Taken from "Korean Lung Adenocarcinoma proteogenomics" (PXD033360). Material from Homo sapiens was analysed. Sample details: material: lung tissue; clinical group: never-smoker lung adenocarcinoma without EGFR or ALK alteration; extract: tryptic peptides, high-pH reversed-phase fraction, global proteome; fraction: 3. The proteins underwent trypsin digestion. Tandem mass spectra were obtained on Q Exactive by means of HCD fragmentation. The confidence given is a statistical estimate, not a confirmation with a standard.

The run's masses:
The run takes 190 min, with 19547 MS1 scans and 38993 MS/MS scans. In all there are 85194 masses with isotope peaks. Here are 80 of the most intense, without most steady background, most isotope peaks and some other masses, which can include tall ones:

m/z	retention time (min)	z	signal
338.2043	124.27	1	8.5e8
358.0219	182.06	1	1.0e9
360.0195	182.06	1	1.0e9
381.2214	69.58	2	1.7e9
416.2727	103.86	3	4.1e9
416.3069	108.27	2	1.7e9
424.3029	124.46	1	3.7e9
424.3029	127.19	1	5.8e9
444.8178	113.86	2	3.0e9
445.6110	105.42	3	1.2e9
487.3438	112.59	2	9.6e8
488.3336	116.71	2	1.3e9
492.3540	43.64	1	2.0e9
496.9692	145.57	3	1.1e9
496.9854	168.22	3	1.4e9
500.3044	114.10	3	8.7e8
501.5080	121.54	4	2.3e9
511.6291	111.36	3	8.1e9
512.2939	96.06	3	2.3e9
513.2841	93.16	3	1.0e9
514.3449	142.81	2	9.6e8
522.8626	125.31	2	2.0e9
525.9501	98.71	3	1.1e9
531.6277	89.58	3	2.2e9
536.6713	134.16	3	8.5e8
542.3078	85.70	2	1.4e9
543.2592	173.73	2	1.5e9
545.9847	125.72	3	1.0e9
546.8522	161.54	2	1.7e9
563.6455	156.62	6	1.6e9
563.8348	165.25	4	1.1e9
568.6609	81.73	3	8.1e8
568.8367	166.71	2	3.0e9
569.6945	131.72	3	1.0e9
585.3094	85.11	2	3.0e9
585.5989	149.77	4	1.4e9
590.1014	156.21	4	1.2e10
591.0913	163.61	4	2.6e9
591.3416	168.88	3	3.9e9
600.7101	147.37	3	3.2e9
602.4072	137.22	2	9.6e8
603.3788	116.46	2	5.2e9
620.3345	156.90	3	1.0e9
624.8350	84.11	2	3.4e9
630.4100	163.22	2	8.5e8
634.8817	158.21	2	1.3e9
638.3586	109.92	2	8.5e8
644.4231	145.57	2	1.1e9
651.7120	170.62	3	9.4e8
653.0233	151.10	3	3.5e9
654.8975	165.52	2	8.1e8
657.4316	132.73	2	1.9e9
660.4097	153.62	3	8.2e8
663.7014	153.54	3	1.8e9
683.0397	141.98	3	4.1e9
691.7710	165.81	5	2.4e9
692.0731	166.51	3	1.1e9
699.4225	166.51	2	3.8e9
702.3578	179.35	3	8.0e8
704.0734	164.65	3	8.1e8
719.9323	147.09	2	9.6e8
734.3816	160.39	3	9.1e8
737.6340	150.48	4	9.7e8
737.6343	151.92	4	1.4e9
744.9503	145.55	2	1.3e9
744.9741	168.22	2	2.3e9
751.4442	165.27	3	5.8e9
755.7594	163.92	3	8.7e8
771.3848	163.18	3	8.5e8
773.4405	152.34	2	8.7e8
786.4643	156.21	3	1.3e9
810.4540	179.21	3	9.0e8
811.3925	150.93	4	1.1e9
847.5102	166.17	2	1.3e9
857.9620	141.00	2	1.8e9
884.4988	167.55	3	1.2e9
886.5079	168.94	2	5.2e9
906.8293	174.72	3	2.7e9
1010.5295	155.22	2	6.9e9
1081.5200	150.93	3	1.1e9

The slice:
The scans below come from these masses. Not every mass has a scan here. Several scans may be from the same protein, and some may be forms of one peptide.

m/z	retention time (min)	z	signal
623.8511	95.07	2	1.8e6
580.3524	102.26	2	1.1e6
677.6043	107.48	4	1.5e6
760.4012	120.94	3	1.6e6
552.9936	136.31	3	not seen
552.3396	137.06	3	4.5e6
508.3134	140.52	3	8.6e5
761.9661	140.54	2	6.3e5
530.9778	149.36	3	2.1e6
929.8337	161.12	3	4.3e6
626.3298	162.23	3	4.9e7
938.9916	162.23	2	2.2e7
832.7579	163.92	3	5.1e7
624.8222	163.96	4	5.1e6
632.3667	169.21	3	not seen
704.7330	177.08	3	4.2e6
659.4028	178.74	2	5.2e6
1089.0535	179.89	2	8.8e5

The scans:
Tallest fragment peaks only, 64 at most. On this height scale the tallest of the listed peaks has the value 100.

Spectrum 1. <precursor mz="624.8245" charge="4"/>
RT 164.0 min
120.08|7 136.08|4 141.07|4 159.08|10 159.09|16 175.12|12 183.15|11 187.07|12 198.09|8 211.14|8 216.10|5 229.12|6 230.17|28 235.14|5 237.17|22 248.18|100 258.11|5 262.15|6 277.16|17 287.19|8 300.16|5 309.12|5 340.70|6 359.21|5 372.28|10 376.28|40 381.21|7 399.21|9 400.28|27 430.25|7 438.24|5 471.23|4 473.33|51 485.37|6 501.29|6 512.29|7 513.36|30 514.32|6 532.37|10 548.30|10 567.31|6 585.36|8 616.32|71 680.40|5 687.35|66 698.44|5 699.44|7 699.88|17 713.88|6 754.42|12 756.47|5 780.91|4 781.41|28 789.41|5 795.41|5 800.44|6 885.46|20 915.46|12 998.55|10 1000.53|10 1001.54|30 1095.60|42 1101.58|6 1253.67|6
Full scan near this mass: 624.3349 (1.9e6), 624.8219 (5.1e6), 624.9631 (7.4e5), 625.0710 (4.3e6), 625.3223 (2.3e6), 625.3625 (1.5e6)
Sequences that fit: {"[TMT6plex]-EAADAIDAEGASAPLMELLHSR": "highly likely"}
Protein: Junction plakoglobin (JUP, P14923)
Interpreted peaks:
616.32 → b4
687.35 → b5
1095.60 → y9
230.17 → cleaved tag
885.46 → y7
175.12 → y1
754.42 → y6
915.46 → b7
998.55 → y8
548.30 → y9++
399.21 → y3
198.09 → GAS-H2O internal
512.29 → y4
430.25 → b2
501.29 → b3
262.15 → y2
1253.67 → y11
800.44 → b6
216.10 → GAS internal
359.21 → b1
300.16 → DAI internal
258.11 → AAD internal
471.23 → PLME internal

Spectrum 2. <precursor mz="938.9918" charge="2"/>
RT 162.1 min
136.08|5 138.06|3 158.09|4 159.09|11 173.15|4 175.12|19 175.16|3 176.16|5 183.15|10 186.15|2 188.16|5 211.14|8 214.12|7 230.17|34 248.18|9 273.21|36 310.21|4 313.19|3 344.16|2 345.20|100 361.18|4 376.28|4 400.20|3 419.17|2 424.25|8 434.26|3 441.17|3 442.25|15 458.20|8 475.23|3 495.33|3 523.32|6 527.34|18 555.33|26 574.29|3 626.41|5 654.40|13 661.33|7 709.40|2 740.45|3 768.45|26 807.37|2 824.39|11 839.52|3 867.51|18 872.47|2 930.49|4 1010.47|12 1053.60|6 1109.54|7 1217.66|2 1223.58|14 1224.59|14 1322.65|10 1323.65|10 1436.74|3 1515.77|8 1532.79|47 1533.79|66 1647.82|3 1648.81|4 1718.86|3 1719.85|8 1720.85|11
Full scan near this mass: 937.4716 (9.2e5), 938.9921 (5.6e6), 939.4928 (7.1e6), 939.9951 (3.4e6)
Sequences that fit: {"[TMT6plex]-DPIVNVWYSVNGER": "almost certain"}
Protein: Eukaryotic translation initiation factor 3 subunit I (EIF3I, Q13347)
Interpreted peaks:
345.20 → b1
1533.79 → y13 M+1
1532.79 → y13
230.17 → cleaved tag
768.45 → b5
555.33 → b3
175.12 → y1
527.34 → a3
867.51 → b6
442.25 → b2
1224.59 → y10 M+1
1223.58 → y10
654.40 → b4
1010.47 → y8
159.09 → Imm-W
824.39 → y7
183.15 → PI-CO internal
1323.65 → y11 M+1
1322.65 → y11
458.20 → y4-NH3
211.14 → PI internal
1515.77 → y13-NH3
424.25 → PIVN internal
214.12 → VN internal
1109.54 → y9
661.33 → y6
1053.60 → b7
523.32 → PIVNV internal
136.08 → Imm-Y
626.41 → a4
310.21 → PIV internal
930.49 → prec-NH3++
158.09 → y1-NH3
361.18 → y3
475.23 → y4
839.52 → a6
740.45 → a5
400.20 → NVW internal
574.29 → y5
313.19 → VNV internal
344.16 → y3-NH3
807.37 → y7-NH3
709.40 → PIVNVW internal

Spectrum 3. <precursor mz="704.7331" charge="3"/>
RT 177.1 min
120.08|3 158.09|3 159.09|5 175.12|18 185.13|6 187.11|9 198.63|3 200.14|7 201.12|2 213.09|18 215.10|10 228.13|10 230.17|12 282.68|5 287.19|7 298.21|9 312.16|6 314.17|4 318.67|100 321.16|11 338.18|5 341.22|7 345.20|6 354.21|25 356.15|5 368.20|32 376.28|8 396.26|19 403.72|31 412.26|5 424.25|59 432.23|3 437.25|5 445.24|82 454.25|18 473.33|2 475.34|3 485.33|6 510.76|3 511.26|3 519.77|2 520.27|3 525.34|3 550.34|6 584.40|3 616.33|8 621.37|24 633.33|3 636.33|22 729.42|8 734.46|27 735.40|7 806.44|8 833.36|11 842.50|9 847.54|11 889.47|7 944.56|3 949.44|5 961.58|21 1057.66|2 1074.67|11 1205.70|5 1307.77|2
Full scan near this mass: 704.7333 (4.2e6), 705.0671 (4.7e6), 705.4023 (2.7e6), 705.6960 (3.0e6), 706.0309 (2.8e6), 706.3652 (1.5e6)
Sequences that fit: {"[TMT6plex]-GHPDVATMLNILALVYR": "almost certain"}
Protein: Kinesin light chain 4 (KLC4, Q9NSK0)
Interpreted peaks:
318.67 → b4++
445.24 → b7-H2O++
424.25 → b2
368.20 → b5++
403.72 → b6++
734.46 → y6
621.37 → y5
636.33 → b4
961.58 → y8
396.26 → a2
454.25 → b7++
175.12 → y1
213.09 → PD internal
230.17 → cleaved tag
321.16 → y2-NH3
1074.67 → y9
847.54 → y7
228.13 → LN internal
215.10 → DV internal
187.11 → DV-CO internal
298.21 → ILA internal
806.44 → b6
287.19 → b1
341.22 → LNI internal
735.40 → b5
200.14 → LN-CO internal
889.47 → b7-H2O
185.13 → LA internal
550.34 → y4
312.16 → PDV internal
1205.70 → y10
437.25 → y3
338.18 → y2
412.26 → NILA internal
511.26 → b8-H2O++ M+1
944.56 → y8-NH3
158.09 → y1-NH3
633.33 → b10++
510.76 → b8-H2O++
520.27 → b8++ M+1
519.77 → b8++

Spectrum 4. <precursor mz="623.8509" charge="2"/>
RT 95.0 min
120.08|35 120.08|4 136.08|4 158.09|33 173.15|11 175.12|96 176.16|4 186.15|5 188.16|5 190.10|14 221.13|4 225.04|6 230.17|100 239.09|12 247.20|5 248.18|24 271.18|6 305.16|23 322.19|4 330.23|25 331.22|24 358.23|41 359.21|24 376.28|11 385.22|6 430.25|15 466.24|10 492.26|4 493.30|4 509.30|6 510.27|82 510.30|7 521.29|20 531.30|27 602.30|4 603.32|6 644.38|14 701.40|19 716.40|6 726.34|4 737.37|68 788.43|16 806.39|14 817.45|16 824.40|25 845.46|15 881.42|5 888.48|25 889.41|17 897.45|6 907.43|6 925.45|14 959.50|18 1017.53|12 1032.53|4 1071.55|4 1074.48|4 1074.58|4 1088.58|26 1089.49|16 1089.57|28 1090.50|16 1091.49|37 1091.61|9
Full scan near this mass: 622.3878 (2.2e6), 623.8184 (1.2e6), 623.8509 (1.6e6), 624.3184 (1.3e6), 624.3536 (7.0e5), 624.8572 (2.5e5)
Sequences that fit: {"[TMT6plex]-EATLGSGNLR": "almost certain"}
Protein: MOB kinase activator 1A (MOB1A, Q9H8S9) (or a close relative)
Interpreted peaks:
230.17 → cleaved tag
175.12 → y1
158.09 → y1-NH3
531.30 → b3
888.48 → y9
331.22 → a1
359.21 → b1
701.40 → b5
959.50 → b8
817.45 → y8
788.43 → b6
845.46 → b7
430.25 → b2
644.38 → b4
716.40 → y7
603.32 → y6
271.18 → y2-NH3
385.22 → y3-NH3

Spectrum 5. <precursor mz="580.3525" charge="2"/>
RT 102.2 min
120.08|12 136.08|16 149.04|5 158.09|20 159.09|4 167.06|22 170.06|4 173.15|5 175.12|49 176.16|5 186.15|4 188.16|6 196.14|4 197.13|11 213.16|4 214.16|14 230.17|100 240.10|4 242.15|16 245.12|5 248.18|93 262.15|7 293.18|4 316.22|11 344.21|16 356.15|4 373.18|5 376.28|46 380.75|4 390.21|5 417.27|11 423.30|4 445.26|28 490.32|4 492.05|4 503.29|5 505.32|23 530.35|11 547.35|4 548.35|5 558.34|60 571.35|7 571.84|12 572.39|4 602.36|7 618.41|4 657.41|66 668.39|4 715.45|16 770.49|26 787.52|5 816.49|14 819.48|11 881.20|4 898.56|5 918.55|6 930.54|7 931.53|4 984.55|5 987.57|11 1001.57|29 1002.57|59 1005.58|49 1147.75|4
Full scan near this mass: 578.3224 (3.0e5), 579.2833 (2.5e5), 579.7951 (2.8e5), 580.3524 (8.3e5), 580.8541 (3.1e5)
Sequences that fit: {"[TMT6plex]-NTLVLQSR": "almost certain"}
Protein: AP-5 complex subunit beta-1 (AP5B1, Q2VPB7)
Interpreted peaks:
230.17 → cleaved tag
657.41 → b4
558.34 → b3
175.12 → y1
445.26 → b2
770.49 → b5
158.09 → y1-NH3
344.21 → b1
715.45 → y6
816.49 → y7
571.84 → prec-NH3++
417.27 → a2
530.35 → a3
316.22 → a1
571.35 → prec-H2O++
602.36 → y5
262.15 → y2
898.56 → b6
373.18 → y3-NH3
245.12 → y2-NH3
503.29 → y4
390.21 → y3

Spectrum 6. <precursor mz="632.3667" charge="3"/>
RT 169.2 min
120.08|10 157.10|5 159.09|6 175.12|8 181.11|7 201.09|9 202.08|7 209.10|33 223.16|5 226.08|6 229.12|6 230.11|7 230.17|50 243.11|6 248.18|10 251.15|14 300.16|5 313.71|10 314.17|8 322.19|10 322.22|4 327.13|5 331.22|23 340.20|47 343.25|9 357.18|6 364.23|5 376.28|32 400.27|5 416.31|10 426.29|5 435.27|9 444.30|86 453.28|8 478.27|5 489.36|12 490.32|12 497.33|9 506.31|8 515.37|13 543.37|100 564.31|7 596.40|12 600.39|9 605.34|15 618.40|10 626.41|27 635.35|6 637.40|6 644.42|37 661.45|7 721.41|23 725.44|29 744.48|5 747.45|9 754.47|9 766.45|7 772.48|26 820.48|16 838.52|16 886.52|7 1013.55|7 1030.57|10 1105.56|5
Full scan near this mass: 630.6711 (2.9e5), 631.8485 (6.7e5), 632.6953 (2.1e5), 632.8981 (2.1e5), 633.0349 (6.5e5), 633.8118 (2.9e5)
Sequences that fit: {"[TMT6plex]-TLVTQNSGVEALIHAI": "almost certain"}
Protein: Junction plakoglobin (JUP, P14923)
Interpreted peaks:
543.37 → b3
444.30 → b2
230.17 → cleaved tag
340.20 → y3
644.42 → b4
209.10 → HA internal
626.41 → b4-H2O
772.48 → b5
331.22 → b1
251.15 → IH internal
515.37 → a3
322.19 → y3-H2O
1030.57 → b8
416.31 → a2
754.47 → b5-H2O
201.09 → EA internal
435.27 → y4-H2O
314.17 → EAL internal
453.28 → y4
886.52 → b6
181.11 → HA-CO internal
1013.55 → b8-NH3
230.11 → TQ internal
202.08 → NS internal
766.45 → y7
229.12 → VE internal
637.40 → y6
243.11 → QN internal
357.18 → GVEA internal
300.16 → VEA internal
223.16 → IH-CO internal
364.23 → LIH internal
157.10 → GV internal
744.48 → a5
426.29 → b2-H2O

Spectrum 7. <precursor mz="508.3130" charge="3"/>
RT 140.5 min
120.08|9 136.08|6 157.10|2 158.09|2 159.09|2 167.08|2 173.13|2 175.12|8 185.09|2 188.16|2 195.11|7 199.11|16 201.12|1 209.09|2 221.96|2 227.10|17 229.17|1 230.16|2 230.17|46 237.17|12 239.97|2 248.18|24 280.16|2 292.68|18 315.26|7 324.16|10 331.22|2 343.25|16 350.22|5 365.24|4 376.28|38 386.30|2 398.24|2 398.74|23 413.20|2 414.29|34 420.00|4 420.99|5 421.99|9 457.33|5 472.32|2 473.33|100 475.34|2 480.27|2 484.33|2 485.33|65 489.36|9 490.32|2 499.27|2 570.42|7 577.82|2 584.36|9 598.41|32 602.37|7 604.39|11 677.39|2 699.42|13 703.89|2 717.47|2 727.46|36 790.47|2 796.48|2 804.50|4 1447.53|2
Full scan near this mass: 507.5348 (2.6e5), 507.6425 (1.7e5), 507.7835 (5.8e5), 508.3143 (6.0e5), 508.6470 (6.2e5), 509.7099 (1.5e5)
Sequences that fit: {"[TMT6plex]-LAALEPPEPK[TMT6plex]": "almost certain"}
Protein: Cell division control protein 42 homolog (CDC42, P60953)
Interpreted peaks:
473.33 → y2
485.33 → b3
230.17 → cleaved tag
376.28 → y1
727.46 → b5
414.29 → b2
598.41 → b4
398.74 → y5++
292.68 → y3-H2O++
227.10 → EP internal
343.25 → b1
199.11 → EP-CO internal
699.42 → y4
237.17 → y2++
324.16 → EPP internal
584.36 → y3-H2O
315.26 → a1
570.42 → a4
195.11 → PP internal
602.37 → y3
457.33 → a3
350.22 → y4++
796.48 → y5
209.09 → EP-H2O internal
386.30 → a2

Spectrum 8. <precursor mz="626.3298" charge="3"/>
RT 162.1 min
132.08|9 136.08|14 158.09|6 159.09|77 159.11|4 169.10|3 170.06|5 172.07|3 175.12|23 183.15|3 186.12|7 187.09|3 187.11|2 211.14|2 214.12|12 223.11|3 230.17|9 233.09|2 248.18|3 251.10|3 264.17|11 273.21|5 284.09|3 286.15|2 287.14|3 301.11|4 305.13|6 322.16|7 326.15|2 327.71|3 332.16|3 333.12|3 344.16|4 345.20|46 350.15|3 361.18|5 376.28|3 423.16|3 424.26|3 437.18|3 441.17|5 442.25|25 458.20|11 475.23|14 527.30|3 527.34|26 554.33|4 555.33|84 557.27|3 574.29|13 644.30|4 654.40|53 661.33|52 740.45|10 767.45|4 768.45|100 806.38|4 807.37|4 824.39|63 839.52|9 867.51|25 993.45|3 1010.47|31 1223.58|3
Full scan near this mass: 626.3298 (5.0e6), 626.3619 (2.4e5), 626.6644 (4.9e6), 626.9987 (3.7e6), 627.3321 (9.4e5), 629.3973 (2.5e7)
Same neutral mass as scan 2, in a different charge state and at about the same time. Recurring here: scan 2's y1, y3, y4, y5, y6, y7, y8 and y10.
Sequences that fit: {"[TMT6plex]-DPIVNVWYSVNGER": "almost certain"}
Protein: Eukaryotic translation initiation factor 3 subunit I (EIF3I, Q13347)
Interpreted peaks:
768.45 → b5
555.33 → b3
159.09 → Imm-W
824.39 → y7
654.40 → b4
661.33 → y6
345.20 → b1
1010.47 → y8
527.34 → a3
442.25 → b2
867.51 → b6
175.12 → y1
475.23 → y4
136.08 → Imm-Y
574.29 → y5
214.12 → VN internal
458.20 → y4-NH3
740.45 → a5
230.17 → cleaved tag
839.52 → a6
322.16 → WY-CO internal
186.12 → VN-CO internal
158.09 → y1-NH3
361.18 → y3
301.11 → NGE internal
159.11 → SV-CO internal
807.37 → y7-NH3
644.30 → y6-NH3
806.38 → y7-H2O
344.16 → y3-NH3
424.26 → PIVN internal
172.07 → NG internal
350.15 → WY internal
223.11 → YS-CO internal
169.10 → SV-H2O internal
251.10 → YS internal
1223.58 → y10
437.18 → WYS internal
183.15 → PI-CO internal
287.14 → y2-NH3
557.27 → y5-NH3
993.45 → y8-NH3
211.14 → PI internal
286.15 → y2-H2O
187.11 → SV internal
233.09 → YS-H2O internal

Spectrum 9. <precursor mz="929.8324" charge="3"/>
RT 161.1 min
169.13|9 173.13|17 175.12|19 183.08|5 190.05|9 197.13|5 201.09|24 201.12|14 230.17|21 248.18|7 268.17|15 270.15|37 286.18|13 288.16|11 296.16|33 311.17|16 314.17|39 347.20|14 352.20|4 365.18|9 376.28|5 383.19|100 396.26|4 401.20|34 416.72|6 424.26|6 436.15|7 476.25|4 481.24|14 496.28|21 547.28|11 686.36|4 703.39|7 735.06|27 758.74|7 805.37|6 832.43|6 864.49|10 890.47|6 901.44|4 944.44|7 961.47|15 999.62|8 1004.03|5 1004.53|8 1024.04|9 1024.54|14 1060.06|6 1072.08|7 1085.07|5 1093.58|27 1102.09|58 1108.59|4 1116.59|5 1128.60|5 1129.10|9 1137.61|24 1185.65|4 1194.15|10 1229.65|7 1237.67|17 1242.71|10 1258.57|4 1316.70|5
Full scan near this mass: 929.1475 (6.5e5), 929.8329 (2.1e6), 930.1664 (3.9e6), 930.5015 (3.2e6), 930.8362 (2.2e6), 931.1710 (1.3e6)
Sequences that fit: {"[Acetyl]-ASLSLAPVNIFK[TMT6plex]AGADEERAETAR": "almost certain"}
Protein: T-complex protein 1 subunit beta (CCT2, P78371)
Interpreted peaks:
383.19 → b4-H2O
1102.09 → y18++
314.17 → b3
270.15 → SLS-H2O internal
401.20 → b4
296.16 → b3-H2O
1093.58 → y18-NH3++
201.09 → b2
1137.61 → y19++
496.28 → b5-H2O
230.17 → cleaved tag
175.12 → y1
1237.67 → y21++
173.13 → SL-CO internal
311.17 → PVN internal
961.47 → y8
268.17 → APV internal
481.24 → y8++
201.12 → SL internal
347.20 → y3
286.18 → a3
288.16 → SLS internal
547.28 → y5
1194.15 → y20++
169.13 → PV-CO internal
1129.10 → y19-NH3++
1004.53 → y16++ M+1
703.39 → y6
944.44 → y8-NH3
890.47 → y14++
832.43 → y7
424.26 → PVNI internal
416.72 → y7++
197.13 → PV internal
183.08 → b2-H2O
1004.03 → y16++
1128.60 → y19-H2O++
1185.65 → y20-NH3++
476.25 → y4
352.20 → y6++
686.36 → y6-NH3
1258.57 → y12-NH3

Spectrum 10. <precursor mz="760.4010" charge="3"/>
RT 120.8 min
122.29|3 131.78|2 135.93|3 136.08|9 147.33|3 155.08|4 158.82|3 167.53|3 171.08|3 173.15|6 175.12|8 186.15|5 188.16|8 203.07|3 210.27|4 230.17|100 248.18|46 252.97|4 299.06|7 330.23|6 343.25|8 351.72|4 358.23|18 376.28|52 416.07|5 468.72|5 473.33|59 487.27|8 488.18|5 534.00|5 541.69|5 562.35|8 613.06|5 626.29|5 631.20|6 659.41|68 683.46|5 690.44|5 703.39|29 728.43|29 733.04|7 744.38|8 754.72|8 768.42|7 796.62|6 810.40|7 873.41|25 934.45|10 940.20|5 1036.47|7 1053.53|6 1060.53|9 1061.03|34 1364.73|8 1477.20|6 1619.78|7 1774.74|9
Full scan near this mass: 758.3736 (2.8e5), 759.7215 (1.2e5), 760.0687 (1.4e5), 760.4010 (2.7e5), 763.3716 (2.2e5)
Sequences that fit: no peptide assigned

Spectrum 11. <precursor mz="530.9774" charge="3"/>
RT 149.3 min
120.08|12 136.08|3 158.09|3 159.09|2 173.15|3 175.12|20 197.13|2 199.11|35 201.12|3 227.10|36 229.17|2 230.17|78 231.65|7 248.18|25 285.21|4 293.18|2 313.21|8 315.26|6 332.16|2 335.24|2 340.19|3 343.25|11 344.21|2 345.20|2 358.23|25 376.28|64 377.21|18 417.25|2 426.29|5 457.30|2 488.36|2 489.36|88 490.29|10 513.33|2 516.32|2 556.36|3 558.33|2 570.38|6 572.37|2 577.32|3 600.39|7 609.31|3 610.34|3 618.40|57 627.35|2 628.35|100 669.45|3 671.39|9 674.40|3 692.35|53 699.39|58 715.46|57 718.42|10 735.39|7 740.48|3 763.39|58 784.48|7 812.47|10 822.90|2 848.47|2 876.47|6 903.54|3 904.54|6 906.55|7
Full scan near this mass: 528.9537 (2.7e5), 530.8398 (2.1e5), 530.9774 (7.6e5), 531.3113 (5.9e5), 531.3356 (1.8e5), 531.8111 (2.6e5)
Sequences that fit: {"[TMT6plex]-M[Oxidation]ISDAIPELK[TMT6plex]": "almost certain"}
Protein: Malate dehydrogenase, mitochondrial (MDH2, P40926)
Interpreted peaks:
628.35 → b4-CH4SO
489.36 → y2
230.17 → cleaved tag
376.28 → y1
699.39 → b5-CH4SO
763.39 → b5
715.46 → y4
618.40 → y3
692.35 → b4
227.10 → PE internal
199.11 → PE-CO internal
358.23 → y4++
377.21 → b1
490.29 → b2
812.47 → b6-CH4SO
600.39 → y3-H2O
735.39 → a5
876.47 → b6
426.29 → b2-CH4SO
577.32 → b3
340.19 → IPE internal
201.12 → IS internal
848.47 → a6
513.33 → b3-CH4SO

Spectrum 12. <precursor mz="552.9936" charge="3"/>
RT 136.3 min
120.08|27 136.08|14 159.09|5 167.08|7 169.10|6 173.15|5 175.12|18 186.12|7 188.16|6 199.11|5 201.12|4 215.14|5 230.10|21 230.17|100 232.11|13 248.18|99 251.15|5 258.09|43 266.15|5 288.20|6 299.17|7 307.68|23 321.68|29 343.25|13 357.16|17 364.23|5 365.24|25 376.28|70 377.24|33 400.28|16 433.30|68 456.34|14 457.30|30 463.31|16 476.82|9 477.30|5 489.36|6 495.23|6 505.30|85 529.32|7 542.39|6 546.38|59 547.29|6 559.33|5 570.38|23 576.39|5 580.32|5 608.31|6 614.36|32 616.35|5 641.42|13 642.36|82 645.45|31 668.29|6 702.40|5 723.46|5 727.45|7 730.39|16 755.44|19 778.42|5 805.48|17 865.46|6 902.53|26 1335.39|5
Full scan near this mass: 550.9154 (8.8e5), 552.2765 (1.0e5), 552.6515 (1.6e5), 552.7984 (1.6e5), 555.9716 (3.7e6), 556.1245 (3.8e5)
Sequences that fit: {"[TMT6plex]-FQHLPC[Carbamidomethyl]VLGK[TMT6plex]": "almost certain"}
Protein: E3 ubiquitin-protein ligase TRIM4 (TRIM4, Q9C037)
Interpreted peaks:
230.17 → cleaved tag
505.30 → b2
642.36 → b3
376.28 → y1
433.30 → y2
546.38 → y3
258.09 → PC[Carbamidomethyl] internal
377.24 → b1
614.36 → a3
645.45 → y4
321.68 → b3++
120.08 → Imm-F
902.53 → y6
230.10 → PC[Carbamidomethyl]-CO internal
755.44 → b4
805.48 → y5
357.16 → PC[Carbamidomethyl]V internal
727.45 → a4
477.30 → a2
251.15 → HL internal

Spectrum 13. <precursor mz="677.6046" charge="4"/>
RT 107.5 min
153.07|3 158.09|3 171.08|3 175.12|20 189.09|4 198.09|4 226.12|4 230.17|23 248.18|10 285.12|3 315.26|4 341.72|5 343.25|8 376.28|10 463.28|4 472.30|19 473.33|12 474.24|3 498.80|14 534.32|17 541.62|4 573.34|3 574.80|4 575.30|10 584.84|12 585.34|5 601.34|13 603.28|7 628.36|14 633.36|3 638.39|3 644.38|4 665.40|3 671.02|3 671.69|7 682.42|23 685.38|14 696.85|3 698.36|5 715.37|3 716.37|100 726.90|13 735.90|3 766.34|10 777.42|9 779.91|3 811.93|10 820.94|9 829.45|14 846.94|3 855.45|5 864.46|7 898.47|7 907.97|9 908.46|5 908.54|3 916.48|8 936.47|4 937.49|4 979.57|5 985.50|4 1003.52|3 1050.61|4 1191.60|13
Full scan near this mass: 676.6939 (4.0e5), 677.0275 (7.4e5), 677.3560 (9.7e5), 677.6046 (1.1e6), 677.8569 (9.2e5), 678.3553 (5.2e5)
Sequences that fit: {"[TMT6plex]-LEEDISSSM[Oxidation]TNSTAASRPPVTLR": "highly likely"}
Protein: Poly(rC)-binding protein 2 (PCBP2, Q15366)
Interpreted peaks:
716.37 → b4
682.42 → y6
230.17 → cleaved tag
175.12 → y1
472.30 → b2
534.32 → y10++
498.80 → y9++
628.36 → y12++
829.45 → b5
685.38 → y13++
726.90 → y14-H2O++
601.34 → b3
584.84 → y11++
343.25 → b1
916.48 → b6
898.47 → b6-H2O
341.72 → y6++
979.57 → y9-NH3
985.50 → b7-H2O
189.09 → ST internal
1050.61 → y10-NH3
315.26 → a1
463.28 → y8++
171.08 → ST-H2O internal
158.09 → y1-NH3
908.54 → y8-NH3
573.34 → a3
665.40 → y6-NH3
1003.52 → b7
735.90 → y14++

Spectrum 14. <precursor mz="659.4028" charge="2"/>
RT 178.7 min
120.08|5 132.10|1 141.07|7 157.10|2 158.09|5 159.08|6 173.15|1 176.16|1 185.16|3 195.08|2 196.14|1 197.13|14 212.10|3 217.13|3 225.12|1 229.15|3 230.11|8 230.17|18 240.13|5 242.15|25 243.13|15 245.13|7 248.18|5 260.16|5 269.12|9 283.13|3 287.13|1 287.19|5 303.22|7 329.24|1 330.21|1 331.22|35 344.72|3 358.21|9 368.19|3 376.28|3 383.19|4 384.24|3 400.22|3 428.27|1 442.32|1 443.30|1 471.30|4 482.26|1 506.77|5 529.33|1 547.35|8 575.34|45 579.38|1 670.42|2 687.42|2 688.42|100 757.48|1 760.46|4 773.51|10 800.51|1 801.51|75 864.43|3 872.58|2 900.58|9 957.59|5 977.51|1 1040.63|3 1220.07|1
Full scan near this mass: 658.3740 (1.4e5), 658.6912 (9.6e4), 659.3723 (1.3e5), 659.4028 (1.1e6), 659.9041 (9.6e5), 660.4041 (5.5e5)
Sequences that fit: {"[TMT6plex]-TPFLLVGTQI": "almost certain"}
Protein: Cell division control protein 42 homolog (CDC42, P60953)
Interpreted peaks:
688.42 → b4
801.51 → b5
575.34 → b3
331.22 → b1
242.15 → y2-H2O
230.17 → cleaved tag
243.13 → y2-NH3
773.51 → a5
269.12 → GTQ-H2O internal
358.21 → PFL internal
900.58 → b6
230.11 → TQ internal
547.35 → a3
303.22 → a1
141.07 → GT-H2O internal
245.13 → PF internal
159.08 → GT internal
120.08 → Imm-F
260.16 → y2
957.59 → b7
471.30 → PFLL internal
212.10 → TQ-H2O internal
217.13 → PF-CO internal
400.22 → y4-H2O
1040.63 → b8-H2O
872.58 → a6
157.10 → VG internal
670.42 → b4-H2O
287.13 → GTQ internal
132.10 → y1
428.27 → b2

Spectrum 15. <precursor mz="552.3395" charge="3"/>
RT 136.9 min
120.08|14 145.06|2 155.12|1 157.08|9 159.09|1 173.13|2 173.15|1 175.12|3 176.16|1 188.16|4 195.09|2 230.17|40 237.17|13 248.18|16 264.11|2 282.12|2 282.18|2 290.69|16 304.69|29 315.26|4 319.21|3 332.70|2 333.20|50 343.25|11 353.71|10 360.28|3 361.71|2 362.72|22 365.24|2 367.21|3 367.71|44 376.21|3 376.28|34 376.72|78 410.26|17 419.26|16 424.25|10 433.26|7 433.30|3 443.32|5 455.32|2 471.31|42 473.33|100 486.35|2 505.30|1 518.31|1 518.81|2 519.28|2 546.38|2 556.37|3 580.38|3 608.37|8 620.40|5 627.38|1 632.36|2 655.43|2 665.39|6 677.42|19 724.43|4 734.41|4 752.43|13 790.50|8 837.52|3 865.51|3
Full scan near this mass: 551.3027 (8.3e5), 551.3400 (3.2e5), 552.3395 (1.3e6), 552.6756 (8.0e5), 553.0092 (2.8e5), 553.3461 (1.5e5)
Sequences that fit: {"[TMT6plex]-LQHGSILGFPK[TMT6plex]": "almost certain"}
Protein: Glutamate dehydrogenase 2, mitochondrial (GLUD2, P49448) (or a close relative)
Interpreted peaks:
473.33 → y2
376.72 → b5++
333.20 → b4++
367.71 → b5-H2O++
471.31 → b2
230.17 → cleaved tag
376.28 → y1
304.69 → b3++
677.42 → y4
120.08 → Imm-F
237.17 → y2++
752.43 → b5
343.25 → b1
424.25 → b6-H2O++
608.37 → b3
790.50 → y5
433.26 → b6++
665.39 → b4
443.32 → a2
620.40 → y3
734.41 → b5-H2O
724.43 → a5
315.26 → a1
580.38 → a3
865.51 → b6
837.52 → a6
455.32 → y2-H2O
195.09 → HG internal
282.12 → HGS internal
264.11 → HGS-H2O internal
145.06 → GS internal
518.31 → b8++

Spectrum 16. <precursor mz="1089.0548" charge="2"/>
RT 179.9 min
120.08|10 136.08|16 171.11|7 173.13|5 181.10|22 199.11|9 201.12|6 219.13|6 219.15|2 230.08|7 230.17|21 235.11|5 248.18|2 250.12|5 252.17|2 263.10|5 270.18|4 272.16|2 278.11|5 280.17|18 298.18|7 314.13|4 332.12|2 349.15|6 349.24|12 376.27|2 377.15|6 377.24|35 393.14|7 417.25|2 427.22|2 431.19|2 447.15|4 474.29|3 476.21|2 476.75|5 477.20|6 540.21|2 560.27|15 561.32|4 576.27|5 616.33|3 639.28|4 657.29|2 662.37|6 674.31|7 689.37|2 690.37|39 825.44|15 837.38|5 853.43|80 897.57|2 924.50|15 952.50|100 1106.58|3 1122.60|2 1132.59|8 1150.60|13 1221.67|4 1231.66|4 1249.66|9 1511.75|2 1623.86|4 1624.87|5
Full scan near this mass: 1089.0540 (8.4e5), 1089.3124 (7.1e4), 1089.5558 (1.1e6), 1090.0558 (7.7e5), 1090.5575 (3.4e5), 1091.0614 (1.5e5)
Sequences that fit: {"[TMT6plex]-FPSEYVPTVFDNYAVTV": "almost certain"}
Protein: Cell division control protein 42 homolog (CDC42, P60953)
Interpreted peaks:
952.50 → b6
853.43 → b5
690.37 → b4
377.24 → b1
181.10 → PT-H2O internal
230.17 → cleaved tag
280.17 → VPT-H2O internal
136.08 → Imm-Y
825.44 → a5
560.27 → PTVFD internal
924.50 → a6
1150.60 → b8
349.24 → a1
120.08 → Imm-F
1249.66 → b9
199.11 → PT internal
1132.59 → b8-H2O
674.31 → PTVFDN internal
230.08 → DN internal
298.18 → VPT internal
171.11 → AV internal
393.14 → DNY internal
219.13 → y2
201.12 → y2-H2O
662.37 → a4
377.15 → FDN internal
477.20 → PSEY internal
349.15 → NYA internal
250.12 → NY-CO internal
263.10 → FD internal
235.11 → YA internal
576.27 → PSEYV internal
278.11 → NY internal
314.13 → PSE internal
1221.67 → a9
561.32 → b3
1231.66 → b9-H2O
474.29 → b2
1122.60 → a8
540.21 → FDNY internal
272.16 → AVT internal
1511.75 → b11
476.21 → VFDN internal

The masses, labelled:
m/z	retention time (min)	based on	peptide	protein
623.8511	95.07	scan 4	[TMT6plex]-EATLGSGNLR	MOB1A (or a close relative)
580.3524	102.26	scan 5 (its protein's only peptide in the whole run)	[TMT6plex]-NTLVLQSR	AP5B1 (rests on one peptide)
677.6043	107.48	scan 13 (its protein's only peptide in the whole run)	[TMT6plex]-LEEDISSSM[Oxidation]TNSTAASRPPVTLR	PCBP2 (rests on one peptide)
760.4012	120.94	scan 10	unassigned	-
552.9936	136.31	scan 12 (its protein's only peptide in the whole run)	[TMT6plex]-FQHLPC[Carbamidomethyl]VLGK[TMT6plex]	TRIM4 (rests on one peptide)
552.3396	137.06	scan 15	[TMT6plex]-LQHGSILGFPK[TMT6plex]	GLUD2 (or a close relative)
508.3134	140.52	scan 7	[TMT6plex]-LAALEPPEPK[TMT6plex]	CDC42
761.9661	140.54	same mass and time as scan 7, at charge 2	[TMT6plex]-LAALEPPEPK[TMT6plex]	CDC42
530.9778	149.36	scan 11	[TMT6plex]-M[Oxidation]ISDAIPELK[TMT6plex]	MDH2
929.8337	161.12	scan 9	[Acetyl]-ASLSLAPVNIFK[TMT6plex]AGADEERAETAR	CCT2
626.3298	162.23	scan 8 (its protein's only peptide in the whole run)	[TMT6plex]-DPIVNVWYSVNGER	EIF3I (rests on one peptide)
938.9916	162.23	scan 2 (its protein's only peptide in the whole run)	[TMT6plex]-DPIVNVWYSVNGER	EIF3I (rests on one peptide)
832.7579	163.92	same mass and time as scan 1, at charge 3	[TMT6plex]-EAADAIDAEGASAPLMELLHSR	JUP
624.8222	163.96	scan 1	[TMT6plex]-EAADAIDAEGASAPLMELLHSR	JUP
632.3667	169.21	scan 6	[TMT6plex]-TLVTQNSGVEALIHAI	JUP
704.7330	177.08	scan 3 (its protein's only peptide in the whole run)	[TMT6plex]-GHPDVATMLNILALVYR	KLC4 (rests on one peptide)
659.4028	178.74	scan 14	[TMT6plex]-TPFLLVGTQI	CDC42
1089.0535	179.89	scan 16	[TMT6plex]-FPSEYVPTVFDNYAVTV	CDC42

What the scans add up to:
- Scans 1 and 6: 2 peptides of Junction plakoglobin (JUP, P14923). These scans cover residues 427-442 and 616-637 of its 745 residues.
- Scans 7, 14 and 16: 3 peptides of Cell division control protein 42 homolog (CDC42, P60953). These scans cover residues 28-44, 108-117 and 174-183 of its 191 residues.